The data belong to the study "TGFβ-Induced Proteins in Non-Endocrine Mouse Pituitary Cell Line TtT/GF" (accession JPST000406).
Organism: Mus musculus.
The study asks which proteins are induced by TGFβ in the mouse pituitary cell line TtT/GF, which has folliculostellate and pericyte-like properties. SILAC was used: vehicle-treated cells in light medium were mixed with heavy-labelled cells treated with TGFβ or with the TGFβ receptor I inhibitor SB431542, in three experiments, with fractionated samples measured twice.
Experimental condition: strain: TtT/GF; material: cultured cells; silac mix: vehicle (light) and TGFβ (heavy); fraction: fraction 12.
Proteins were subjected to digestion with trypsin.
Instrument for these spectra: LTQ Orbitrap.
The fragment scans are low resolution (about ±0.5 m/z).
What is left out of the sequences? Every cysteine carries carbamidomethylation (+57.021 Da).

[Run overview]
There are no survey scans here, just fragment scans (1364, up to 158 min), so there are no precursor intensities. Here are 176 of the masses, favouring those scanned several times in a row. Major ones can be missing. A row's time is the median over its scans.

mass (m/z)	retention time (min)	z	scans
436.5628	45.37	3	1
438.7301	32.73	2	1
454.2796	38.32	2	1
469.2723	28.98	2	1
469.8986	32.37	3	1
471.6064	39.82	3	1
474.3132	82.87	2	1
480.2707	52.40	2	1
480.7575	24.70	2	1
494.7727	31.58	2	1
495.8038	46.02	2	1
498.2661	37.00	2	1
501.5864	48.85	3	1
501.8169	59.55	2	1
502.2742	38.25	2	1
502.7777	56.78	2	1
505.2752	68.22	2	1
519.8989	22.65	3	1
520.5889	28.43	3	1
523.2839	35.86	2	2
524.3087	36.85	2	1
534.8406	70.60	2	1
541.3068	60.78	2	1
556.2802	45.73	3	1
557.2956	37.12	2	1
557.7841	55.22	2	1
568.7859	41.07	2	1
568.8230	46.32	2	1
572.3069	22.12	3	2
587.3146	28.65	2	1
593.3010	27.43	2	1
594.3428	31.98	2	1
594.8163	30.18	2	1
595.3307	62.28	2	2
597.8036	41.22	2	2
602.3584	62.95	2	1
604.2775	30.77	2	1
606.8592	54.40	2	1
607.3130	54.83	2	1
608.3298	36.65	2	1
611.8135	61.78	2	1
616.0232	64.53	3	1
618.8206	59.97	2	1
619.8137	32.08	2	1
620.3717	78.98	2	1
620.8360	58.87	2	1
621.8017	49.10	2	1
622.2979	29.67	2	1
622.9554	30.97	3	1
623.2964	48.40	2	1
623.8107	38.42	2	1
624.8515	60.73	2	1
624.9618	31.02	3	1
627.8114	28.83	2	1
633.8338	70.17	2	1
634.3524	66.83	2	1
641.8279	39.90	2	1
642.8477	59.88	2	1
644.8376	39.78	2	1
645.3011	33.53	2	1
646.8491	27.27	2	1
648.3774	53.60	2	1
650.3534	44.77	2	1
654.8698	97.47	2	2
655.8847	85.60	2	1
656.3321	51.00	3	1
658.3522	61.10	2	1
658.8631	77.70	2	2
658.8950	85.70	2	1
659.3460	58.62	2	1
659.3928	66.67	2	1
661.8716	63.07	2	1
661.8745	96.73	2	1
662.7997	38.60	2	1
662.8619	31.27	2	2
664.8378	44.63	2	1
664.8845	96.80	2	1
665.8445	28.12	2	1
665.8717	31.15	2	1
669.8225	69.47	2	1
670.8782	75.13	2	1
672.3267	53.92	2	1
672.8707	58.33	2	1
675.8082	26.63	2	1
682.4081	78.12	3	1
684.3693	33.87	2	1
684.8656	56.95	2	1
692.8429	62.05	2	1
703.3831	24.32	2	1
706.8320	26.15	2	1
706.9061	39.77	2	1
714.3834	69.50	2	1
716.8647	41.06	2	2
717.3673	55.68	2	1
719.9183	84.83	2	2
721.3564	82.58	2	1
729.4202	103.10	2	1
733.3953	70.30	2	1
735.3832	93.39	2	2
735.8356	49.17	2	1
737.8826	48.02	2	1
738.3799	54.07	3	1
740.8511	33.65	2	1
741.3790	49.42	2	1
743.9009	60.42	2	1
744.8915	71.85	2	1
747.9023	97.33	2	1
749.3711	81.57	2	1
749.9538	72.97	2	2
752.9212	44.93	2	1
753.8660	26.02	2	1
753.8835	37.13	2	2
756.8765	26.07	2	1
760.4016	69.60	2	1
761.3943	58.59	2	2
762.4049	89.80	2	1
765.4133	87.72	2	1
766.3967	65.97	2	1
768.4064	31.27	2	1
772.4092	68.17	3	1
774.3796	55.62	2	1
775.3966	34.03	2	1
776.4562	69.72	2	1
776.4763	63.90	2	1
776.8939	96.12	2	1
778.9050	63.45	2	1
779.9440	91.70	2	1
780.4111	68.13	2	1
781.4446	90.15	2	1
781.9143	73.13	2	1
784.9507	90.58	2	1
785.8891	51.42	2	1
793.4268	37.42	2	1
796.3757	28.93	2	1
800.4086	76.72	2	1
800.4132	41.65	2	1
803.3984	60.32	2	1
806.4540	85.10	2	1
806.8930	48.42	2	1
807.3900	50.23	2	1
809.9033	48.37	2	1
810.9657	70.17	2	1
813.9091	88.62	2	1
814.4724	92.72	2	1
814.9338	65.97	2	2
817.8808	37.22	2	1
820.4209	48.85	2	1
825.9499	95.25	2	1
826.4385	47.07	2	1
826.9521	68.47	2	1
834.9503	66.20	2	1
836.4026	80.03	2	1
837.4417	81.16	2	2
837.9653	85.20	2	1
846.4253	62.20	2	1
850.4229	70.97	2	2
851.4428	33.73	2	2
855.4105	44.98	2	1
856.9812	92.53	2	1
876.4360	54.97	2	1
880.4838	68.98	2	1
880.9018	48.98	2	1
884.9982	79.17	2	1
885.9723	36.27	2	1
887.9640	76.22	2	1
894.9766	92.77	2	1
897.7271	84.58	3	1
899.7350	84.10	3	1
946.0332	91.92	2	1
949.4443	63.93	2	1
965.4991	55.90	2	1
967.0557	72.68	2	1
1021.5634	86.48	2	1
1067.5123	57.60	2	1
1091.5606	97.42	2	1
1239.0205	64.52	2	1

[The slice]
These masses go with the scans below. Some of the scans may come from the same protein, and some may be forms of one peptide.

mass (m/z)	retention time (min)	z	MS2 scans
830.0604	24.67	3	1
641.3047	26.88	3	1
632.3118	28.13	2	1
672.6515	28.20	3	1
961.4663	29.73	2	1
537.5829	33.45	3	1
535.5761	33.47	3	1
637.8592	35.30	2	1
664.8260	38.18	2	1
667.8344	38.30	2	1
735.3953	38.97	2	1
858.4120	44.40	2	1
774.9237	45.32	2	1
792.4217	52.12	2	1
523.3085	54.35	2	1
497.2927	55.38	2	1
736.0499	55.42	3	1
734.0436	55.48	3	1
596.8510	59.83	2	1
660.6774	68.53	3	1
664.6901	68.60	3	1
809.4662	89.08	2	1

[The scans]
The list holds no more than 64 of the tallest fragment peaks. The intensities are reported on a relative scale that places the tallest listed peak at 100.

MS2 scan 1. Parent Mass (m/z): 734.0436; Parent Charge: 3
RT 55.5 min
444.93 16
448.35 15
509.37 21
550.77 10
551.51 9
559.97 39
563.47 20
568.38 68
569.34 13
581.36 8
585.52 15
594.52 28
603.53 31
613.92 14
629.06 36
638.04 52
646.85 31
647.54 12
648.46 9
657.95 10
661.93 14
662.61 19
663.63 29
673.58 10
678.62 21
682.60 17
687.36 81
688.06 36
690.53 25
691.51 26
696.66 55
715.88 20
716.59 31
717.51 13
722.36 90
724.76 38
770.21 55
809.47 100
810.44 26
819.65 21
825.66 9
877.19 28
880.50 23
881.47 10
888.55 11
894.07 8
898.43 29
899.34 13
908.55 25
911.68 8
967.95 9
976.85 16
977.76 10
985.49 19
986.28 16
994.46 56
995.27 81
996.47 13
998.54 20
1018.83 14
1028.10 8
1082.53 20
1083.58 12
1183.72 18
Likeliest peptide: LVSNHSLHETSSVFVDSLTK (prob. 99%)
Protein: Filamin-A (Flna, Q8BTM8)
Annotation: 809.47 (y7), 687.36 (b13-H2O²⁺), 995.27 (y9), 994.46 (y18²⁺), 696.66 (b13²⁺ or y19³⁺), 770.21 (b14²⁺), 638.04 (b6 or b12-H2O²⁺), 559.97 (b10²⁺), 603.53 (b11²⁺), 646.85 (b12²⁺), 877.19 (b16²⁺), 810.44 (y7+i), 908.55 (y8), 819.65 (b15²⁺), 509.37 (b9²⁺), 1082.53 (y10), 1183.72 (y11), 976.85 (b18²⁺), 444.93 (b8²⁺), 448.35 (y4), 1083.58 (y10+i), 888.55 (b8), 550.77 (y15³⁺ or b10-H2O²⁺), 825.66 (y15²⁺), 894.07 (y16²⁺)

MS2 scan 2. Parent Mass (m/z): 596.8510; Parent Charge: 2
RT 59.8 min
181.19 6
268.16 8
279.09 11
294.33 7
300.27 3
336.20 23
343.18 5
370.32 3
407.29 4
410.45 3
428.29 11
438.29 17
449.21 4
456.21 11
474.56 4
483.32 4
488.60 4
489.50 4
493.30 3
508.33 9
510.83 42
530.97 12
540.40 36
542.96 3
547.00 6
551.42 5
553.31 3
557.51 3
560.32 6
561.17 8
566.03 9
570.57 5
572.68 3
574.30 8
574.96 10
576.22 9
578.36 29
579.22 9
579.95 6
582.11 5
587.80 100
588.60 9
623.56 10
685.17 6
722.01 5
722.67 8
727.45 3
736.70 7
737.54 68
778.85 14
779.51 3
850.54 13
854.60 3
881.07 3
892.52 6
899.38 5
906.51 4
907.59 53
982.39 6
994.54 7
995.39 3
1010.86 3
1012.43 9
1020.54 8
Likeliest peptide: ATLGINDTLIR(+6.02) (prob. 99%)
Protein: Cystathionine gamma-lyase (Cth, Q8VCN5)
Annotation: 587.80 (p-H2O²⁺), 737.54 (y6), 907.59 (y8), 510.83 (y9²⁺), 438.29 (b5-H2O), 850.54 (y7), 456.21 (b5), 428.29 (a5), 623.56 (y5), 508.33 (y4), 1012.43 (b10), 268.16 (b3-H2O), 1020.54 (y9), 994.54 (b10-H2O), 294.33 (y2), 181.19 (y1), 343.18 (b4), 899.38 (b9), 407.29 (y3), 553.31 (b6-NH3), 995.39 (b10-H2O+i)

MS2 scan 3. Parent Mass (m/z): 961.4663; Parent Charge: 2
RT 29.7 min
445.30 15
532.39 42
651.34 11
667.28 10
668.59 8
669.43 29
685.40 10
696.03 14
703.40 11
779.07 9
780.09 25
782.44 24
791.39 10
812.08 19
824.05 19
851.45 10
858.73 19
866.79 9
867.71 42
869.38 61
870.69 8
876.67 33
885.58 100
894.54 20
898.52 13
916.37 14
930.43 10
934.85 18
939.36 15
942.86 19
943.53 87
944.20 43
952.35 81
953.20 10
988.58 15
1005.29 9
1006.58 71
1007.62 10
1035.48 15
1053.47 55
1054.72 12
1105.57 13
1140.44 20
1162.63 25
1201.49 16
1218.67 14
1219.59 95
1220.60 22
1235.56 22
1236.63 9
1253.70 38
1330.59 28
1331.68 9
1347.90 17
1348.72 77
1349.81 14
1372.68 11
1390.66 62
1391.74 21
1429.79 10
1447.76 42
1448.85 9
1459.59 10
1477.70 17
Likeliest peptide: TSSAQVEGGVHSLHSYEK(+6.02) (prob. 99%)
Protein: Inosine-5'-monophosphate dehydrogenase 2 (Impdh2, P24547)
Annotation: 885.58 (b17²⁺), 1219.59 (y11), 952.35 (p-H2O²⁺), 1348.72 (y12), 1006.58 (y8), 1390.66 (b14), 869.38 (y7), 1053.47 (b11), 532.39 (y4), 867.71 (y16²⁺), 1447.76 (y13), 1253.70 (b13), 669.43 (y5), 1162.63 (y10), 782.44 (y6), 1235.56 (b13-H2O), 1220.60 (y11+i), 1391.74 (b14+i), 1140.44 (b12), 824.05 (y15²⁺), 1477.70 (b15), 445.30 (y3), 1035.48 (b11-H2O), 696.03 (b14²⁺), 1349.81 (y12+i), 916.37 (b10), 1105.57 (y9), 898.52 (b10-H2O), 1372.68 (b14-H2O), 651.34 (y5-H2O), 703.40 (b7), 851.45 (y7-H2O), 1007.62 (y8+i), 1429.79 (y13-H2O), 685.40 (b7-H2O), 1448.85 (y13+i)

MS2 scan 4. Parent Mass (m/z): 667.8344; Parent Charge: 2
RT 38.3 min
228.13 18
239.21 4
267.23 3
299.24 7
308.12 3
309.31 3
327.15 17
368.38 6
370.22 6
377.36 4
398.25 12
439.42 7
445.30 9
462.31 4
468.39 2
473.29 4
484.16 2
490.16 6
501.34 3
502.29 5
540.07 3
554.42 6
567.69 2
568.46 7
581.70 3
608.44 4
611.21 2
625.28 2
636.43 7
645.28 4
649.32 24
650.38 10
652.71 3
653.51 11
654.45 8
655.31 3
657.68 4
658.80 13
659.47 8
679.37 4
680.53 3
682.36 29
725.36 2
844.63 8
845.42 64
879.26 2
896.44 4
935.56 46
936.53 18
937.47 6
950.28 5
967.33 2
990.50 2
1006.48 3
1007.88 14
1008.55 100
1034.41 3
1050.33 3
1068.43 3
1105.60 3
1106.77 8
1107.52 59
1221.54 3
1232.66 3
Likeliest peptide: INVYYNEATGGK(+6.02) (prob. 99%)
Protein: Tubulin beta-4B chain (Tubb4b, P68372)
Annotation: 1008.55 (y9), 845.42 (y8), 1107.52 (y10), 682.36 (y7), 228.13 (b2), 327.15 (b3), 658.80 (p-H2O²⁺), 653.51 (b5), 568.46 (y6), 636.43 (b5-NH3), 299.24 (a3), 439.42 (y5), 490.16 (b4), 368.38 (y4), 462.31 (a4), 896.44 (b7), 473.29 (b4-NH3), 309.31 (b3-H2O), 267.23 (y3), 1068.43 (b9), 1221.54 (y11), 625.28 (a5), 967.33 (b8), 990.50 (y9-H2O)

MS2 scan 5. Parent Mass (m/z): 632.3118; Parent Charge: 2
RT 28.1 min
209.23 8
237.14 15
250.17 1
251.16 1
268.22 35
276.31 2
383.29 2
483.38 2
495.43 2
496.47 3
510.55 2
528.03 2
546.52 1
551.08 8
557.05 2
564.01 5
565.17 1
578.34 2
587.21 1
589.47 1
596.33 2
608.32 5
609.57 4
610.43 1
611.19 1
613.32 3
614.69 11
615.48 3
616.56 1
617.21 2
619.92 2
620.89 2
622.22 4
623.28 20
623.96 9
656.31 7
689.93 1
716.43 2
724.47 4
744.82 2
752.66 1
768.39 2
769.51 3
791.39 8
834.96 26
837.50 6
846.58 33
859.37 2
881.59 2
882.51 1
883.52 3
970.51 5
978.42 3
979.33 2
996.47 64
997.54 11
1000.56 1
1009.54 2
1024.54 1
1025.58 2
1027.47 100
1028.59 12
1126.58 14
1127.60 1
Likeliest peptide: HVGSNLCLDSR(+6.02) (prob. 99%)
Protein: Polypeptide N-acetylgalactosaminyltransferase 2 (Galnt2, Q6PB93)
Annotation: 1027.47 (y9), 996.47 (b9), 268.22 (y2), 623.28 (p-H2O²⁺), 237.14 (b2), 1126.58 (y10), 1028.59 (y9+i), 997.54 (b9+i), 209.23 (a2), 656.31 (y5), 970.51 (y8), 564.01 (y10²⁺), 608.32 (b6), 769.51 (y6), 883.52 (y7), 978.42 (b9-H2O), 496.47 (y4), 979.33 (b9-H2O+i), 1127.60 (y10+i)

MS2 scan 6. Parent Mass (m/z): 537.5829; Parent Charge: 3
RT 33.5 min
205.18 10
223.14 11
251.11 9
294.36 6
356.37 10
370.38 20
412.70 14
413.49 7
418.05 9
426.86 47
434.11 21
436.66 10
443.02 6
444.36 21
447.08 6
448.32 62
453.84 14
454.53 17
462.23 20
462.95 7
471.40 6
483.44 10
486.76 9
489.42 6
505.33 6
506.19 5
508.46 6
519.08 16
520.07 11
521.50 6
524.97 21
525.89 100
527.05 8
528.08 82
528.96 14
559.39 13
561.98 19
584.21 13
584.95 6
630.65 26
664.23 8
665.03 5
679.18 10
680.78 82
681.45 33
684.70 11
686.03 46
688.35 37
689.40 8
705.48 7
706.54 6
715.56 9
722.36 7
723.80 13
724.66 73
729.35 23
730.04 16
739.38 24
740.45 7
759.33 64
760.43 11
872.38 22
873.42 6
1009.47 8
Likeliest peptide: YSTHLHLAEDCMK(+6.02) (prob. 99%)
Protein: Syntaxin-binding protein 1 (Stxbp1, O08599)
Annotation: 680.78 (y11²⁺), 724.66 (y12²⁺), 759.33 (y6), 426.86 (b7²⁺), 688.35 (y5), 630.65 (y10²⁺), 739.38 (b6), 872.38 (y7), 444.36 (y3), 370.38 (b6²⁺), 462.23 (b8²⁺), 561.98 (y9²⁺), 454.53 (y11³⁺), 730.04 (b12²⁺), 584.21 (b10²⁺ or b5-H2O), 559.39 (y4), 223.14 (a2), 760.43 (y6+i), 436.66 (y7²⁺), 483.44 (y12³⁺), 251.11 (b2), 664.23 (b11²⁺), 689.40 (y5+i), 1009.47 (y8), 740.45 (b6+i), 505.33 (y8²⁺), 873.42 (y7+i)

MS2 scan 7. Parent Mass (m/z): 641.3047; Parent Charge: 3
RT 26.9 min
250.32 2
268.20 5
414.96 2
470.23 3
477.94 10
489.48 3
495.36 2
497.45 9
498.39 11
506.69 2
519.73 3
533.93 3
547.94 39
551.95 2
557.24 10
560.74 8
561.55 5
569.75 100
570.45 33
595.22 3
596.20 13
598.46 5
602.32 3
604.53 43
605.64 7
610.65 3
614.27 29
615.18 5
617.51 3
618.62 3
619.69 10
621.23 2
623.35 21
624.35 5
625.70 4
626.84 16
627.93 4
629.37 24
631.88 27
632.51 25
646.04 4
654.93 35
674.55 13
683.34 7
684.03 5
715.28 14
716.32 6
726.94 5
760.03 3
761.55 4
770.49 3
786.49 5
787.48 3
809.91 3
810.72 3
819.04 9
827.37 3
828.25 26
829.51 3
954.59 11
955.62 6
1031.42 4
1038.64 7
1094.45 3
Likeliest peptide: YNHSHDQLVLTGSSDSR(+6.02) (prob. 99%)
Protein: EARP and GARP complex-interacting protein 1 (Eipr1, Q8K0G5)
Annotation: 604.53 (b10²⁺), 547.94 (b9²⁺), 654.93 (b11²⁺), 614.27 (y6), 828.25 (y8 or b15²⁺), 715.28 (y7), 674.55 (b12-H2O²⁺), 596.20 (y6-H2O), 498.39 (b8²⁺), 557.24 (y5), 819.04 (b15-H2O²⁺), 683.34 (b12²⁺), 716.32 (y7+i), 268.20 (y2), 615.18 (y6+i), 726.94 (b13²⁺), 1094.45 (b9), 470.23 (y4), 770.49 (b14²⁺), 621.23 (b5-H2O)

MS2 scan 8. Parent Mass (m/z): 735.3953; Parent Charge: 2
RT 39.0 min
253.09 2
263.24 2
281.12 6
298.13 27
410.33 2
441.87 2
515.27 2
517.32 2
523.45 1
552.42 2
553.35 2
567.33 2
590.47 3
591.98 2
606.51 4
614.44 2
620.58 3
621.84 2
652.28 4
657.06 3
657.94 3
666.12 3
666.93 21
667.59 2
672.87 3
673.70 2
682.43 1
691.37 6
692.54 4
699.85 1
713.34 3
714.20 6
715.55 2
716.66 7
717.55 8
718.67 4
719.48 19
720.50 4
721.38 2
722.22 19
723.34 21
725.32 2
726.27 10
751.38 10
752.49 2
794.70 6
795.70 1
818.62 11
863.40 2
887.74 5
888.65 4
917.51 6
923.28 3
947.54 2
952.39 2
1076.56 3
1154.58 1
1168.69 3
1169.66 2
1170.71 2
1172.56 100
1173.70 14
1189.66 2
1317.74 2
Likeliest peptide: HCPSAVVPVELQK(+6.02) (prob. 99%)
Protein: Constitutive coactivator of PPAR-gamma-like protein 1 (FAM120A, Q6A0A9)
Annotation: 1172.56 (y11), 298.13 (b2), 666.93 (y12²⁺), 723.34 (a7), 719.48 (y6), 1173.70 (y11+i), 818.62 (y7), 751.38 (b7), 726.27 (p-H2O²⁺), 917.51 (y8), 281.12 (y2), 652.28 (b6), 720.50 (y6+i), 1076.56 (b10), 1189.66 (b11), 752.49 (b7+i)

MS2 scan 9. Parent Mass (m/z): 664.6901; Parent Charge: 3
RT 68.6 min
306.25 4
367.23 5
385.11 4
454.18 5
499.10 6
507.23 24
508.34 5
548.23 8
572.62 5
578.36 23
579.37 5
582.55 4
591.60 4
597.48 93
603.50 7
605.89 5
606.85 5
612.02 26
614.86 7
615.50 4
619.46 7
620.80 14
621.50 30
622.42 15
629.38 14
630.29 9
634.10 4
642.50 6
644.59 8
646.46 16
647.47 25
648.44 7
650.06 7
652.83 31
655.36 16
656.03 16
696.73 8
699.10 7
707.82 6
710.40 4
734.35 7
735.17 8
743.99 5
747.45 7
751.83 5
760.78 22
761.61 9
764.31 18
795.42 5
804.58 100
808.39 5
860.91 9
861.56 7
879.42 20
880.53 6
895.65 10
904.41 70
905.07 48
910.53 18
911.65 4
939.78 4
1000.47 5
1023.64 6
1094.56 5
Likeliest peptide: LASLSEK(+6.02)PPAIDWAYYR(+6.02) (prob. 99%)
Protein: ATP synthase peripheral stalk subunit d, mitochondrial (Atp5pd, Q9DCX2)
Annotation: 804.58 (y13²⁺), 904.41 (y15²⁺), 507.23 (y3), 578.36 (y4), 760.78 (y12²⁺), 879.42 (y6), 764.31 (y5), 629.38 (y10²⁺), 895.65 (y15-H2O²⁺), 860.91 (y14²⁺), 548.23 (b11-H2O²⁺), 614.86 (b12²⁺), 880.53 (y6+i), 1000.47 (b10), 508.34 (y3+i), 367.23 (b4-H2O), 579.37 (y4+i), 385.11 (b4)

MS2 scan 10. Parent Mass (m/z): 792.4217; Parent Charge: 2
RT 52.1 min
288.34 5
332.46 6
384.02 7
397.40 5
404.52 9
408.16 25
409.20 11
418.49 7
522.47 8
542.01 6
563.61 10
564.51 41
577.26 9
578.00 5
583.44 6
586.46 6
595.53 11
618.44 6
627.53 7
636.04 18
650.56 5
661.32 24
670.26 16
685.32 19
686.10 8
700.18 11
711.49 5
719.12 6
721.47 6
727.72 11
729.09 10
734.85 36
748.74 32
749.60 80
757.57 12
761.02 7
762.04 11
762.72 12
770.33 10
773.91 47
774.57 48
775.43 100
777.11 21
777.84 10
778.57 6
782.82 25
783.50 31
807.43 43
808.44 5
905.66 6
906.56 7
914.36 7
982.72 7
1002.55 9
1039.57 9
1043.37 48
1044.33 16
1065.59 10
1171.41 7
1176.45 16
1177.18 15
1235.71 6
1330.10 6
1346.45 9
Likeliest peptide: DVVVQHVHFDGLGR(+6.02) (prob. 99%)
Protein: Sorting and assembly machinery component 50 homolog (Samm50, Q8BGH2)
Annotation: 1043.37 (y9), 807.43 (y7), 734.85 (y13²⁺), 783.50 (p-H2O²⁺), 408.16 (y4), 661.32 (b6-NH3), 777.11 (b7), 685.32 (y12²⁺), 636.04 (y11²⁺), 670.26 (y6), 1176.45 (b10), 1044.33 (y9+i), 577.26 (y10-H2O²⁺), 404.52 (y7²⁺), 1346.45 (b12), 522.47 (y9²⁺ or b9-H2O²⁺), 906.56 (y8), 914.36 (b8), 1171.41 (y10), 586.46 (y10²⁺), 808.44 (y7+i)

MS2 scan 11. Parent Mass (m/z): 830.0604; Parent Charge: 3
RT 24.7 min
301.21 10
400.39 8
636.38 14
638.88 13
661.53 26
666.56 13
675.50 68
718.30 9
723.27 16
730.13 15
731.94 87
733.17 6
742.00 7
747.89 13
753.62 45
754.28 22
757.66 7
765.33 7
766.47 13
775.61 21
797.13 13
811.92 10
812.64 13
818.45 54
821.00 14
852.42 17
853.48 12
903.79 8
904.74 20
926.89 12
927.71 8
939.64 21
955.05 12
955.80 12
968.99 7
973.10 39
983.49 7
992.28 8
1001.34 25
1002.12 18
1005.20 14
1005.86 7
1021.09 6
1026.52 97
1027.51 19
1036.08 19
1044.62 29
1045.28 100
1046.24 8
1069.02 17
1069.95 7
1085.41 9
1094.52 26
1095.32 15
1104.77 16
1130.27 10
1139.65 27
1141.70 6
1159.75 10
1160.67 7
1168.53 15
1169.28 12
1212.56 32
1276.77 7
Likeliest peptide: NDAVSGHSQSSAAHISSSEGVQAQK(+6.02) (prob. 99%)
Protein: Ribosomal RNA processing protein 1 homolog B (Rrp1b, Q91YK2)
Annotation: 1045.28 (y21²⁺), 1026.52 (y10), 731.94 (b15²⁺), 675.50 (b14²⁺), 753.62 (y15²⁺), 973.10 (y19²⁺), 1212.56 (b13), 1139.65 (y11), 1094.52 (y22²⁺), 775.61 (b16²⁺), 939.64 (y9), 904.74 (y18²⁺), 1036.08 (y21-H2O²⁺), 1027.51 (y10+i), 852.42 (y8), 1069.02 (b22²⁺), 1104.77 (b23²⁺), 1168.53 (b24²⁺), 730.13 (y22³⁺), 1005.20 (b21²⁺), 636.38 (y6), 797.13 (y16²⁺), 766.47 (b16-H2O²⁺), 638.88 (y12²⁺), 926.89 (b19²⁺), 853.48 (y8+i), 1159.75 (b24-H2O²⁺), 1130.27 (y23²⁺), 301.21 (b3), 1276.77 (y12), 765.33 (y7), 983.49 (b10), 1141.70 (b12)

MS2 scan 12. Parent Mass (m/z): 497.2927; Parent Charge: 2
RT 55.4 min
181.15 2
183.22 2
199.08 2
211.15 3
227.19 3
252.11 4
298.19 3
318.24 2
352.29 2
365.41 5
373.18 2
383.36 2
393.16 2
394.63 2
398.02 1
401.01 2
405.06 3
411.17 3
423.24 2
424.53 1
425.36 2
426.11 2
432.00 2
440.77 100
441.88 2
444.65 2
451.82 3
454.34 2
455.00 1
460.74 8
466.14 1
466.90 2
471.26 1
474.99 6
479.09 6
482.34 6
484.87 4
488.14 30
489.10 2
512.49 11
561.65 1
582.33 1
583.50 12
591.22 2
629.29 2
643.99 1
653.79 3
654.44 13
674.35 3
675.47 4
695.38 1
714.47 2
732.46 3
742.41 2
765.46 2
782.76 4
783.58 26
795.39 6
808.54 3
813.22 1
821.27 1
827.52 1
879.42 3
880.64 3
Likeliest peptide: LPEAAFLAR(+6.02) (prob. 99%)
Protein: Coatomer subunit beta' (Copb2, O55029)
Annotation: 440.77 (y8²⁺), 488.14 (p-H2O²⁺), 783.58 (y7), 654.44 (y6), 583.50 (y5), 512.49 (y4), 795.39 (b8-H2O), 482.34 (b5), 365.41 (y3), 252.11 (y2), 880.64 (y8), 211.15 (b2), 454.34 (a5), 742.41 (b7), 183.22 (a2), 629.29 (b6), 765.46 (y7-H2O)

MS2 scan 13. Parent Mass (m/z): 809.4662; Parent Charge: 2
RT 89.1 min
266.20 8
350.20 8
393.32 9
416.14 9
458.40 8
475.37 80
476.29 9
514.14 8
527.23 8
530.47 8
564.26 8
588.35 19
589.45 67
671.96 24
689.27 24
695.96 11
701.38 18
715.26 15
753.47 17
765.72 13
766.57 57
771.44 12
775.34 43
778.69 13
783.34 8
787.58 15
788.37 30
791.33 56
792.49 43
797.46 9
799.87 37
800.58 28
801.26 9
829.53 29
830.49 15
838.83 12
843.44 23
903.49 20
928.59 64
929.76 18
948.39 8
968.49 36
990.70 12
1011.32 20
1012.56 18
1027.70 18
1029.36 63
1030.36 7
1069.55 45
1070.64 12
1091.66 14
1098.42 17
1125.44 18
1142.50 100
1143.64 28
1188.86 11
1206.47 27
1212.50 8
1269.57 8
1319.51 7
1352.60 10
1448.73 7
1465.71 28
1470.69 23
Likeliest peptide: VAQLDTSQWPLLLK(+6.02) (prob. 98%)
Protein: H/ACA ribonucleoprotein complex subunit DKC1 (Dkc1, Q9ESX5)
Annotation: 589.45 (y5), 1029.36 (b9), 775.34 (y6), 1465.71 (b13), 800.58 (p-H2O²⁺), 1206.47 (y10), 843.44 (b8), 1011.32 (b9-H2O), 903.49 (y7), 715.26 (b7), 1091.66 (y9), 990.70 (y8), 1352.60 (b12), 527.23 (b5), 266.20 (y2), 1448.73 (b13-NH3), 1030.36 (b9+i), 1319.51 (y11)

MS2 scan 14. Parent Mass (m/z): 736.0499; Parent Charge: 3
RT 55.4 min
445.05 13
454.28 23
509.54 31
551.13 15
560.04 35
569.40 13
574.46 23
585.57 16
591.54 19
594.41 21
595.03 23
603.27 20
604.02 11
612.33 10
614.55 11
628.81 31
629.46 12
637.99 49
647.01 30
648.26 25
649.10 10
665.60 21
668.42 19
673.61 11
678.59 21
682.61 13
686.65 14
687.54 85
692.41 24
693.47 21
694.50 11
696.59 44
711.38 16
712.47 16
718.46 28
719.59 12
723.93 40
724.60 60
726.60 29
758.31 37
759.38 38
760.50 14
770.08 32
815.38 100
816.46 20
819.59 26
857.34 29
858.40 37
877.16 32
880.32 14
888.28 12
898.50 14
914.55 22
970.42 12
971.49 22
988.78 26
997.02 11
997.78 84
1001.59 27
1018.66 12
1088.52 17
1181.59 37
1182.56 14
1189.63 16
Compared with scan 1, the neutral mass is about 6.02 Da heavier. Shared peaks include scan 1's b9²⁺, b10²⁺, b11²⁺, b12²⁺, b14²⁺ and b16²⁺. Shifted by that mass: that scan's y4 to 454.28, y7 to 815.38, y8 to 914.55, y9 to 1001.59, y10 to 1088.52.
Likeliest peptide: LVSNHSLHETSSVFVDSLTK(+6.02) (prob. 99%)
Protein: Filamin-A (Flna, Q8BTM8)
Annotation: 815.38 (y7), 997.78 (y18²⁺), 637.99 (b12-H2O²⁺ or b6), 696.59 (b13²⁺), 560.04 (b10²⁺), 877.16 (b16²⁺), 770.08 (b14²⁺), 509.54 (b9²⁺), 647.01 (b12²⁺), 1001.59 (y9), 819.59 (b15²⁺ or y15-H2O²⁺), 454.28 (y4), 914.55 (y8), 594.41 (b11-H2O²⁺), 603.27 (b11²⁺), 816.46 (y7+i), 668.42 (y6), 1088.52 (y10), 1189.63 (y11), 569.40 (y5)

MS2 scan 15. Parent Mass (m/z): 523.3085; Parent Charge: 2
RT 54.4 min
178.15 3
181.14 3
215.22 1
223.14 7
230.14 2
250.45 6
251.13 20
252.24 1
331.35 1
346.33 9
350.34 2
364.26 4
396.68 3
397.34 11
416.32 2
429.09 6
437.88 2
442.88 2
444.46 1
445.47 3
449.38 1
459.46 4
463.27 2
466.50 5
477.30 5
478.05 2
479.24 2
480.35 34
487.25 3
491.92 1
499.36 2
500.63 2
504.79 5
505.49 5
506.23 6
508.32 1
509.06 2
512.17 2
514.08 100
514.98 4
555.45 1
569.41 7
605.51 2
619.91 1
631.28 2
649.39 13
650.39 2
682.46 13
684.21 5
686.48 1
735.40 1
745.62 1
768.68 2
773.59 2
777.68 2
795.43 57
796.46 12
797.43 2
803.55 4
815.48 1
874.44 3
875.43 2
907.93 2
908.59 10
Likeliest peptide: HLLLGDFPK(+6.02) (prob. 99%)
Protein: Lysocardiolipin acyltransferase 1 (Lclat1, Q3UN02)
Annotation: 514.08 (p-H2O²⁺), 795.43 (y7), 251.13 (b2), 649.39 (b6), 682.46 (y6), 397.34 (y3), 908.59 (y8), 346.33 (b3-H2O), 223.14 (a2), 569.41 (y5), 477.30 (b4), 459.46 (b4-H2O), 364.26 (b3), 650.39 (b6+i)

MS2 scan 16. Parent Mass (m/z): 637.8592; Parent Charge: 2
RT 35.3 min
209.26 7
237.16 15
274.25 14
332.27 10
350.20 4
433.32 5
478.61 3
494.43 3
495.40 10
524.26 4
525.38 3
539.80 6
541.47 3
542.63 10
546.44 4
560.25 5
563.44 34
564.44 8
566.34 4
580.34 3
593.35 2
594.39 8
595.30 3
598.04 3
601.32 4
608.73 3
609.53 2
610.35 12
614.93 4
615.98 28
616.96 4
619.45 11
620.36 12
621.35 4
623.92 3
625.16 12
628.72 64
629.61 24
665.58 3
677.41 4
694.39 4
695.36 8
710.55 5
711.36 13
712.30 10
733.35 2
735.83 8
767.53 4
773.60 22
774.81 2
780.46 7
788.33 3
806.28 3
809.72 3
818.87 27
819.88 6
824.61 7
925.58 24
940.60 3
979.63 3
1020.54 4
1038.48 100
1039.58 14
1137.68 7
Likeliest peptide: HVLTLTDQVSR(+6.02) (prob. 99%)
Protein: Integrin beta-3 (Itgb3, O54890)
Annotation: 1038.48 (y9), 628.72 (p-H2O²⁺), 925.58 (y8), 237.16 (b2), 1039.58 (y9+i), 711.36 (y6), 610.35 (y5), 495.40 (y4), 332.27 (b3-H2O), 209.26 (a2), 824.61 (y7), 1137.68 (y10), 780.46 (b7), 433.32 (b4-H2O), 694.39 (y6-NH3), 1020.54 (y9-H2O), 546.44 (b5-H2O), 979.63 (a9), 593.35 (y5-NH3)

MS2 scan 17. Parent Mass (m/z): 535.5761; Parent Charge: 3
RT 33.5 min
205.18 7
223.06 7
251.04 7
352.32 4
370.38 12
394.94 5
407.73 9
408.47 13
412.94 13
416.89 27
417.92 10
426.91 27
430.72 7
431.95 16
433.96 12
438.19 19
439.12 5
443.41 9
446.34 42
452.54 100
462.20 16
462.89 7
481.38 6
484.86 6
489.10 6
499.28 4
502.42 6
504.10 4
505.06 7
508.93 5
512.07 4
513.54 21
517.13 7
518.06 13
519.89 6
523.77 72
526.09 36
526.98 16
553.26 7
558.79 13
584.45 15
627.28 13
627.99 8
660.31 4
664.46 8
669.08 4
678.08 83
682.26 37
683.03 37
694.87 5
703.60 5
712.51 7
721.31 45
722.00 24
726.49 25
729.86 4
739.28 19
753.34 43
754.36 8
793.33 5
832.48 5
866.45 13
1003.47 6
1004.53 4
Relative to scan 6, this peptide measures about 6.02 Da lighter. Shared peaks include that scan's b2, b6, b6²⁺, b7²⁺, b8²⁺, b11²⁺ and b12²⁺. Shifted by that mass: that scan's y3 to 438.19, y4 to 553.26, y5 to 682.26, y6 to 753.34, y7 to 866.45.
Likeliest peptide: YSTHLHLAEDCMK (prob. 99%)
Protein: Syntaxin-binding protein 1 (Stxbp1, O08599)
Annotation: 452.54 (y11³⁺), 678.08 (y11²⁺), 721.31 (y12²⁺), 753.34 (y6), 682.26 (y5), 426.91 (b7²⁺), 739.28 (b6), 438.19 (y3), 462.20 (b8²⁺), 584.45 (b10²⁺), 627.28 (y10²⁺), 866.45 (y7), 558.79 (y9²⁺), 518.06 (b9-H2O²⁺), 433.96 (y7²⁺), 370.38 (b6²⁺), 443.41 (b11³⁺), 664.46 (b11²⁺), 754.36 (y6+i), 223.06 (a2), 553.26 (y4), 251.04 (b2), 502.42 (y8²⁺), 1003.47 (y8), 489.10 (b4), 439.12 (y3+i), 1004.53 (y8+i), 729.86 (b12²⁺)

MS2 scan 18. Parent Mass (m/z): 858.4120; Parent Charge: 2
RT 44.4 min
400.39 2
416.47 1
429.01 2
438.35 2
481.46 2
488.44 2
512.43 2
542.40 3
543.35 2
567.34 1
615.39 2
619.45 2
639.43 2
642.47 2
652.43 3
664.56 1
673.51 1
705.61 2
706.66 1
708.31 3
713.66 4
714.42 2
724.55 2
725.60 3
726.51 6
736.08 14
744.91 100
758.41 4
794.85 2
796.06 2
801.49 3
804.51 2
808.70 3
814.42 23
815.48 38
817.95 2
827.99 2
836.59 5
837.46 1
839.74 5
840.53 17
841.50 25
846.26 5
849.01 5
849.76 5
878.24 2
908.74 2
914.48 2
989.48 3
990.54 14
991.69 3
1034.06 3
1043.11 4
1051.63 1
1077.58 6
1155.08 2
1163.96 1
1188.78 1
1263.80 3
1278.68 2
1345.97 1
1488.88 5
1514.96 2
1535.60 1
Likeliest peptide: VQPQWSPPAGTEPCR(+6.02) (prob. 99%)
Protein: Cysteine--tRNA ligase, cytoplasmic (Cars1, Q9ER72)
Annotation: 744.91 (y13²⁺), 736.08 (y13-H2O²⁺), 990.54 (y9), 1077.58 (y10), 726.51 (b6), 1488.88 (y13), 1263.80 (y11), 725.60 (y6), 438.35 (y3), 1278.68 (b12)

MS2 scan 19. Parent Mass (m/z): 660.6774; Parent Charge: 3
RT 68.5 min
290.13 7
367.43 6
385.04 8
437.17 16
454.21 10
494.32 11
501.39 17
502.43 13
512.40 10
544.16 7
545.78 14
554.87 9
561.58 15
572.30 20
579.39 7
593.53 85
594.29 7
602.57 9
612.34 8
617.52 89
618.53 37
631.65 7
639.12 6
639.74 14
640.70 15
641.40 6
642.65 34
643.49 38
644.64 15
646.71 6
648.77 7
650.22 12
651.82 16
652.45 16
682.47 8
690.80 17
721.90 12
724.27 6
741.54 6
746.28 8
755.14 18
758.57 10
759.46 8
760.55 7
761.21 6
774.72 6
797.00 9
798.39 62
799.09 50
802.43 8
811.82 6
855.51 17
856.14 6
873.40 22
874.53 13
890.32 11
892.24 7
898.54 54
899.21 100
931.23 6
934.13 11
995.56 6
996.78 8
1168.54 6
Against scan 9, the neutral mass is about 12.04 Da lighter. Moved by the same mass, divided by the ion's charge: scan 9's y12²⁺ to 755.14, y13²⁺ to 798.39, y15²⁺ to 898.54.
Likeliest peptide: LASLSEKPPAIDWAYYR (prob. 99%)
Protein: ATP synthase peripheral stalk subunit d, mitochondrial (Atp5pd, Q9DCX2)
Annotation: 798.39 (y13²⁺), 898.54 (y15²⁺), 873.40 (y6), 572.30 (y4), 755.14 (y12²⁺), 501.39 (y3), 690.80 (y11²⁺), 437.17 (y6²⁺), 874.53 (y6+i), 934.13 (y16²⁺), 758.57 (y5)

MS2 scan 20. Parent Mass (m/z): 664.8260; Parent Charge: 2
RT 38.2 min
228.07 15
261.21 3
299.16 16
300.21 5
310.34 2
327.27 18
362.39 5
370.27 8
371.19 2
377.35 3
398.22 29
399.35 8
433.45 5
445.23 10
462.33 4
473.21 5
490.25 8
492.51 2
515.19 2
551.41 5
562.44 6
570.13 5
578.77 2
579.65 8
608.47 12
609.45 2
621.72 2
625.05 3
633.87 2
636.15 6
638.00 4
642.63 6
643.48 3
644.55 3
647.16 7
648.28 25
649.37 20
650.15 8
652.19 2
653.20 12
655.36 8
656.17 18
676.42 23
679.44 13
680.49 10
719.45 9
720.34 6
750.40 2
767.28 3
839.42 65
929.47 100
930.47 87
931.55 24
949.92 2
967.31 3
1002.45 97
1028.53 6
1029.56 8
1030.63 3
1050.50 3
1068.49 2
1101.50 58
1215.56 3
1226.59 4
Relative to scan 4, this peptide measures about 6.02 Da lighter. Recurring here: scan 4's b2, b3, b4, b5, b8 and b9. Moved by the same mass: that scan's y3 to 261.21, y7 to 676.42, y8 to 839.42, y9 to 1002.45, y10 to 1101.50.
Likeliest peptide: INVYYNEATGGK (prob. 99%)
Protein: Tubulin beta-4B chain (Tubb4b, P68372)
Annotation: 1002.45 (y9), 839.42 (y8), 1101.50 (y10), 676.42 (y7), 327.27 (b3), 299.16 (a3), 228.07 (b2), 608.47 (y11²⁺), 653.20 (b5), 490.25 (b4), 473.21 (b4-NH3), 551.41 (y10²⁺), 462.33 (a4), 967.31 (b8), 1215.56 (y11), 261.21 (y3), 767.28 (b6), 1050.50 (b9-H2O), 750.40 (b6-NH3), 1068.49 (b9)

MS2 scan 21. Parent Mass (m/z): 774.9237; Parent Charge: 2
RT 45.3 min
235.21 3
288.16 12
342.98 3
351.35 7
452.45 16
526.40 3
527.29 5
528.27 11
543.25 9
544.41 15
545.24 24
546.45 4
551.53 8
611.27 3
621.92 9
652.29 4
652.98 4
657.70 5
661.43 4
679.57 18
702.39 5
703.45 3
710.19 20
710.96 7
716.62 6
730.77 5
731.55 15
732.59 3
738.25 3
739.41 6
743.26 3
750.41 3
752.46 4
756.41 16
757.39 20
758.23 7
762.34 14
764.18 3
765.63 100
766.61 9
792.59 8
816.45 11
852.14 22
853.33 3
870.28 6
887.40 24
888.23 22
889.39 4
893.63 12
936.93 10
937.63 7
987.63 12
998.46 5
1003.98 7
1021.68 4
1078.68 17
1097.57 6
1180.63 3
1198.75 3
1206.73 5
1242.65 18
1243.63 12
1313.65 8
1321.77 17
Likeliest peptide: VQDQGQTLQVTGLR(+6.02) (prob. 99%)
Protein: Aldehyde dehydrogenase family 16 member A1 (Aldh16a1, Q571I9)
Annotation: 765.63 (p-H2O²⁺), 757.39 (b7), 679.57 (y6), 1321.77 (y12), 1078.68 (y10), 452.45 (y4), 893.63 (y8), 528.27 (b5), 792.59 (y7), 551.53 (y5), 758.23 (b7+i), 351.35 (y3), 1097.57 (b10), 739.41 (b7-H2O), 998.46 (b9), 1206.73 (y11), 1021.68 (y9), 1198.75 (b11), 1180.63 (b11-H2O)

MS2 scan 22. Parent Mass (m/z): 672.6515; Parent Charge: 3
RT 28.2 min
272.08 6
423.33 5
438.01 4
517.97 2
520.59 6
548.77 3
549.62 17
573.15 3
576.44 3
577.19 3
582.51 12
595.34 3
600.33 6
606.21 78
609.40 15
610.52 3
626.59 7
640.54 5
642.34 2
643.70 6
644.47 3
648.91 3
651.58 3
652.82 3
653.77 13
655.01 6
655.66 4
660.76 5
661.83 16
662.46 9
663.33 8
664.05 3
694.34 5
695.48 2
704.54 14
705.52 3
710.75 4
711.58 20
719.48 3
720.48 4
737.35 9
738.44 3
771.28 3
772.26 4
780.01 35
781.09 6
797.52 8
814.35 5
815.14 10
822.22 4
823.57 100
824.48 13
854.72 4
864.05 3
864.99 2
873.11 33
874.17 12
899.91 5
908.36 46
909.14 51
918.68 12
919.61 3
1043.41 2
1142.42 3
Likeliest peptide: SLAVSHVCQCHQGELER(+6.02) (prob. 99%)
Protein: Golgb1 protein (Golgb1, B2RWW2)
Annotation: 823.57 (y13²⁺), 606.21 (y15³⁺), 908.36 (y15²⁺), 780.01 (y12²⁺), 873.11 (y14²⁺), 711.58 (y11²⁺), 549.62 (y13³⁺), 661.83 (y10²⁺), 609.40 (y5), 704.54 (b12²⁺), 918.68 (b16²⁺), 737.35 (y6), 797.52 (b14²⁺), 272.08 (b3), 694.34 (b7), 423.33 (y3), 595.34 (b6), 738.44 (y6+i), 1142.42 (b10), 610.52 (y5+i), 695.48 (b7+i)

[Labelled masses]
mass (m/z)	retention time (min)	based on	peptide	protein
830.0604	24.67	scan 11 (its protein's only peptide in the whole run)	NDAVSGHSQSSAAHISSSEGVQAQK(+6.02)	Rrp1b (rests on one peptide)
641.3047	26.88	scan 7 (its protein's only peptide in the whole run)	YNHSHDQLVLTGSSDSR(+6.02)	Eipr1 (rests on one peptide)
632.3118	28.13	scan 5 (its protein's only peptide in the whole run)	HVGSNLCLDSR(+6.02)	Galnt2 (rests on one peptide)
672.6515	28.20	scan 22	SLAVSHVCQCHQGELER(+6.02)	Golgb1
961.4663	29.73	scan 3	TSSAQVEGGVHSLHSYEK(+6.02)	Impdh2
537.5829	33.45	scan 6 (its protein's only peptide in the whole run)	YSTHLHLAEDCMK(+6.02)	Stxbp1 (rests on one peptide)
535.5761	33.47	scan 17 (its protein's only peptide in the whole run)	YSTHLHLAEDCMK	Stxbp1 (rests on one peptide)
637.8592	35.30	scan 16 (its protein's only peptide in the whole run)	HVLTLTDQVSR(+6.02)	Itgb3 (rests on one peptide)
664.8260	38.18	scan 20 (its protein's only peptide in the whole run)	INVYYNEATGGK	Tubb4b (rests on one peptide)
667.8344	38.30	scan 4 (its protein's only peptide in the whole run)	INVYYNEATGGK(+6.02)	Tubb4b (rests on one peptide)
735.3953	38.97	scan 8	HCPSAVVPVELQK(+6.02)	FAM120A
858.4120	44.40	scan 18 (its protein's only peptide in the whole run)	VQPQWSPPAGTEPCR(+6.02)	Cars1 (rests on one peptide)
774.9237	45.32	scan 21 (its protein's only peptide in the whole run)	VQDQGQTLQVTGLR(+6.02)	Aldh16a1 (rests on one peptide)
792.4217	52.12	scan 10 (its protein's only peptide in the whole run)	DVVVQHVHFDGLGR(+6.02)	Samm50 (rests on one peptide)
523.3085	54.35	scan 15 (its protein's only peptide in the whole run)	HLLLGDFPK(+6.02)	Lclat1 (rests on one peptide)
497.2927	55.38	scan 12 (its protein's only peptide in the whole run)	LPEAAFLAR(+6.02)	Copb2 (rests on one peptide)
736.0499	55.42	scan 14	LVSNHSLHETSSVFVDSLTK(+6.02)	Flna
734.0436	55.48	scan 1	LVSNHSLHETSSVFVDSLTK	Flna
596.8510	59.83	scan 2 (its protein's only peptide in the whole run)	ATLGINDTLIR(+6.02)	Cth (rests on one peptide)
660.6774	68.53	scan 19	LASLSEKPPAIDWAYYR	Atp5pd
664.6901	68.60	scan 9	LASLSEK(+6.02)PPAIDWAYYR(+6.02)	Atp5pd
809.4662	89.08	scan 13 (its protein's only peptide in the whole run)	VAQLDTSQWPLLLK(+6.02)	Dkc1 (rests on one peptide)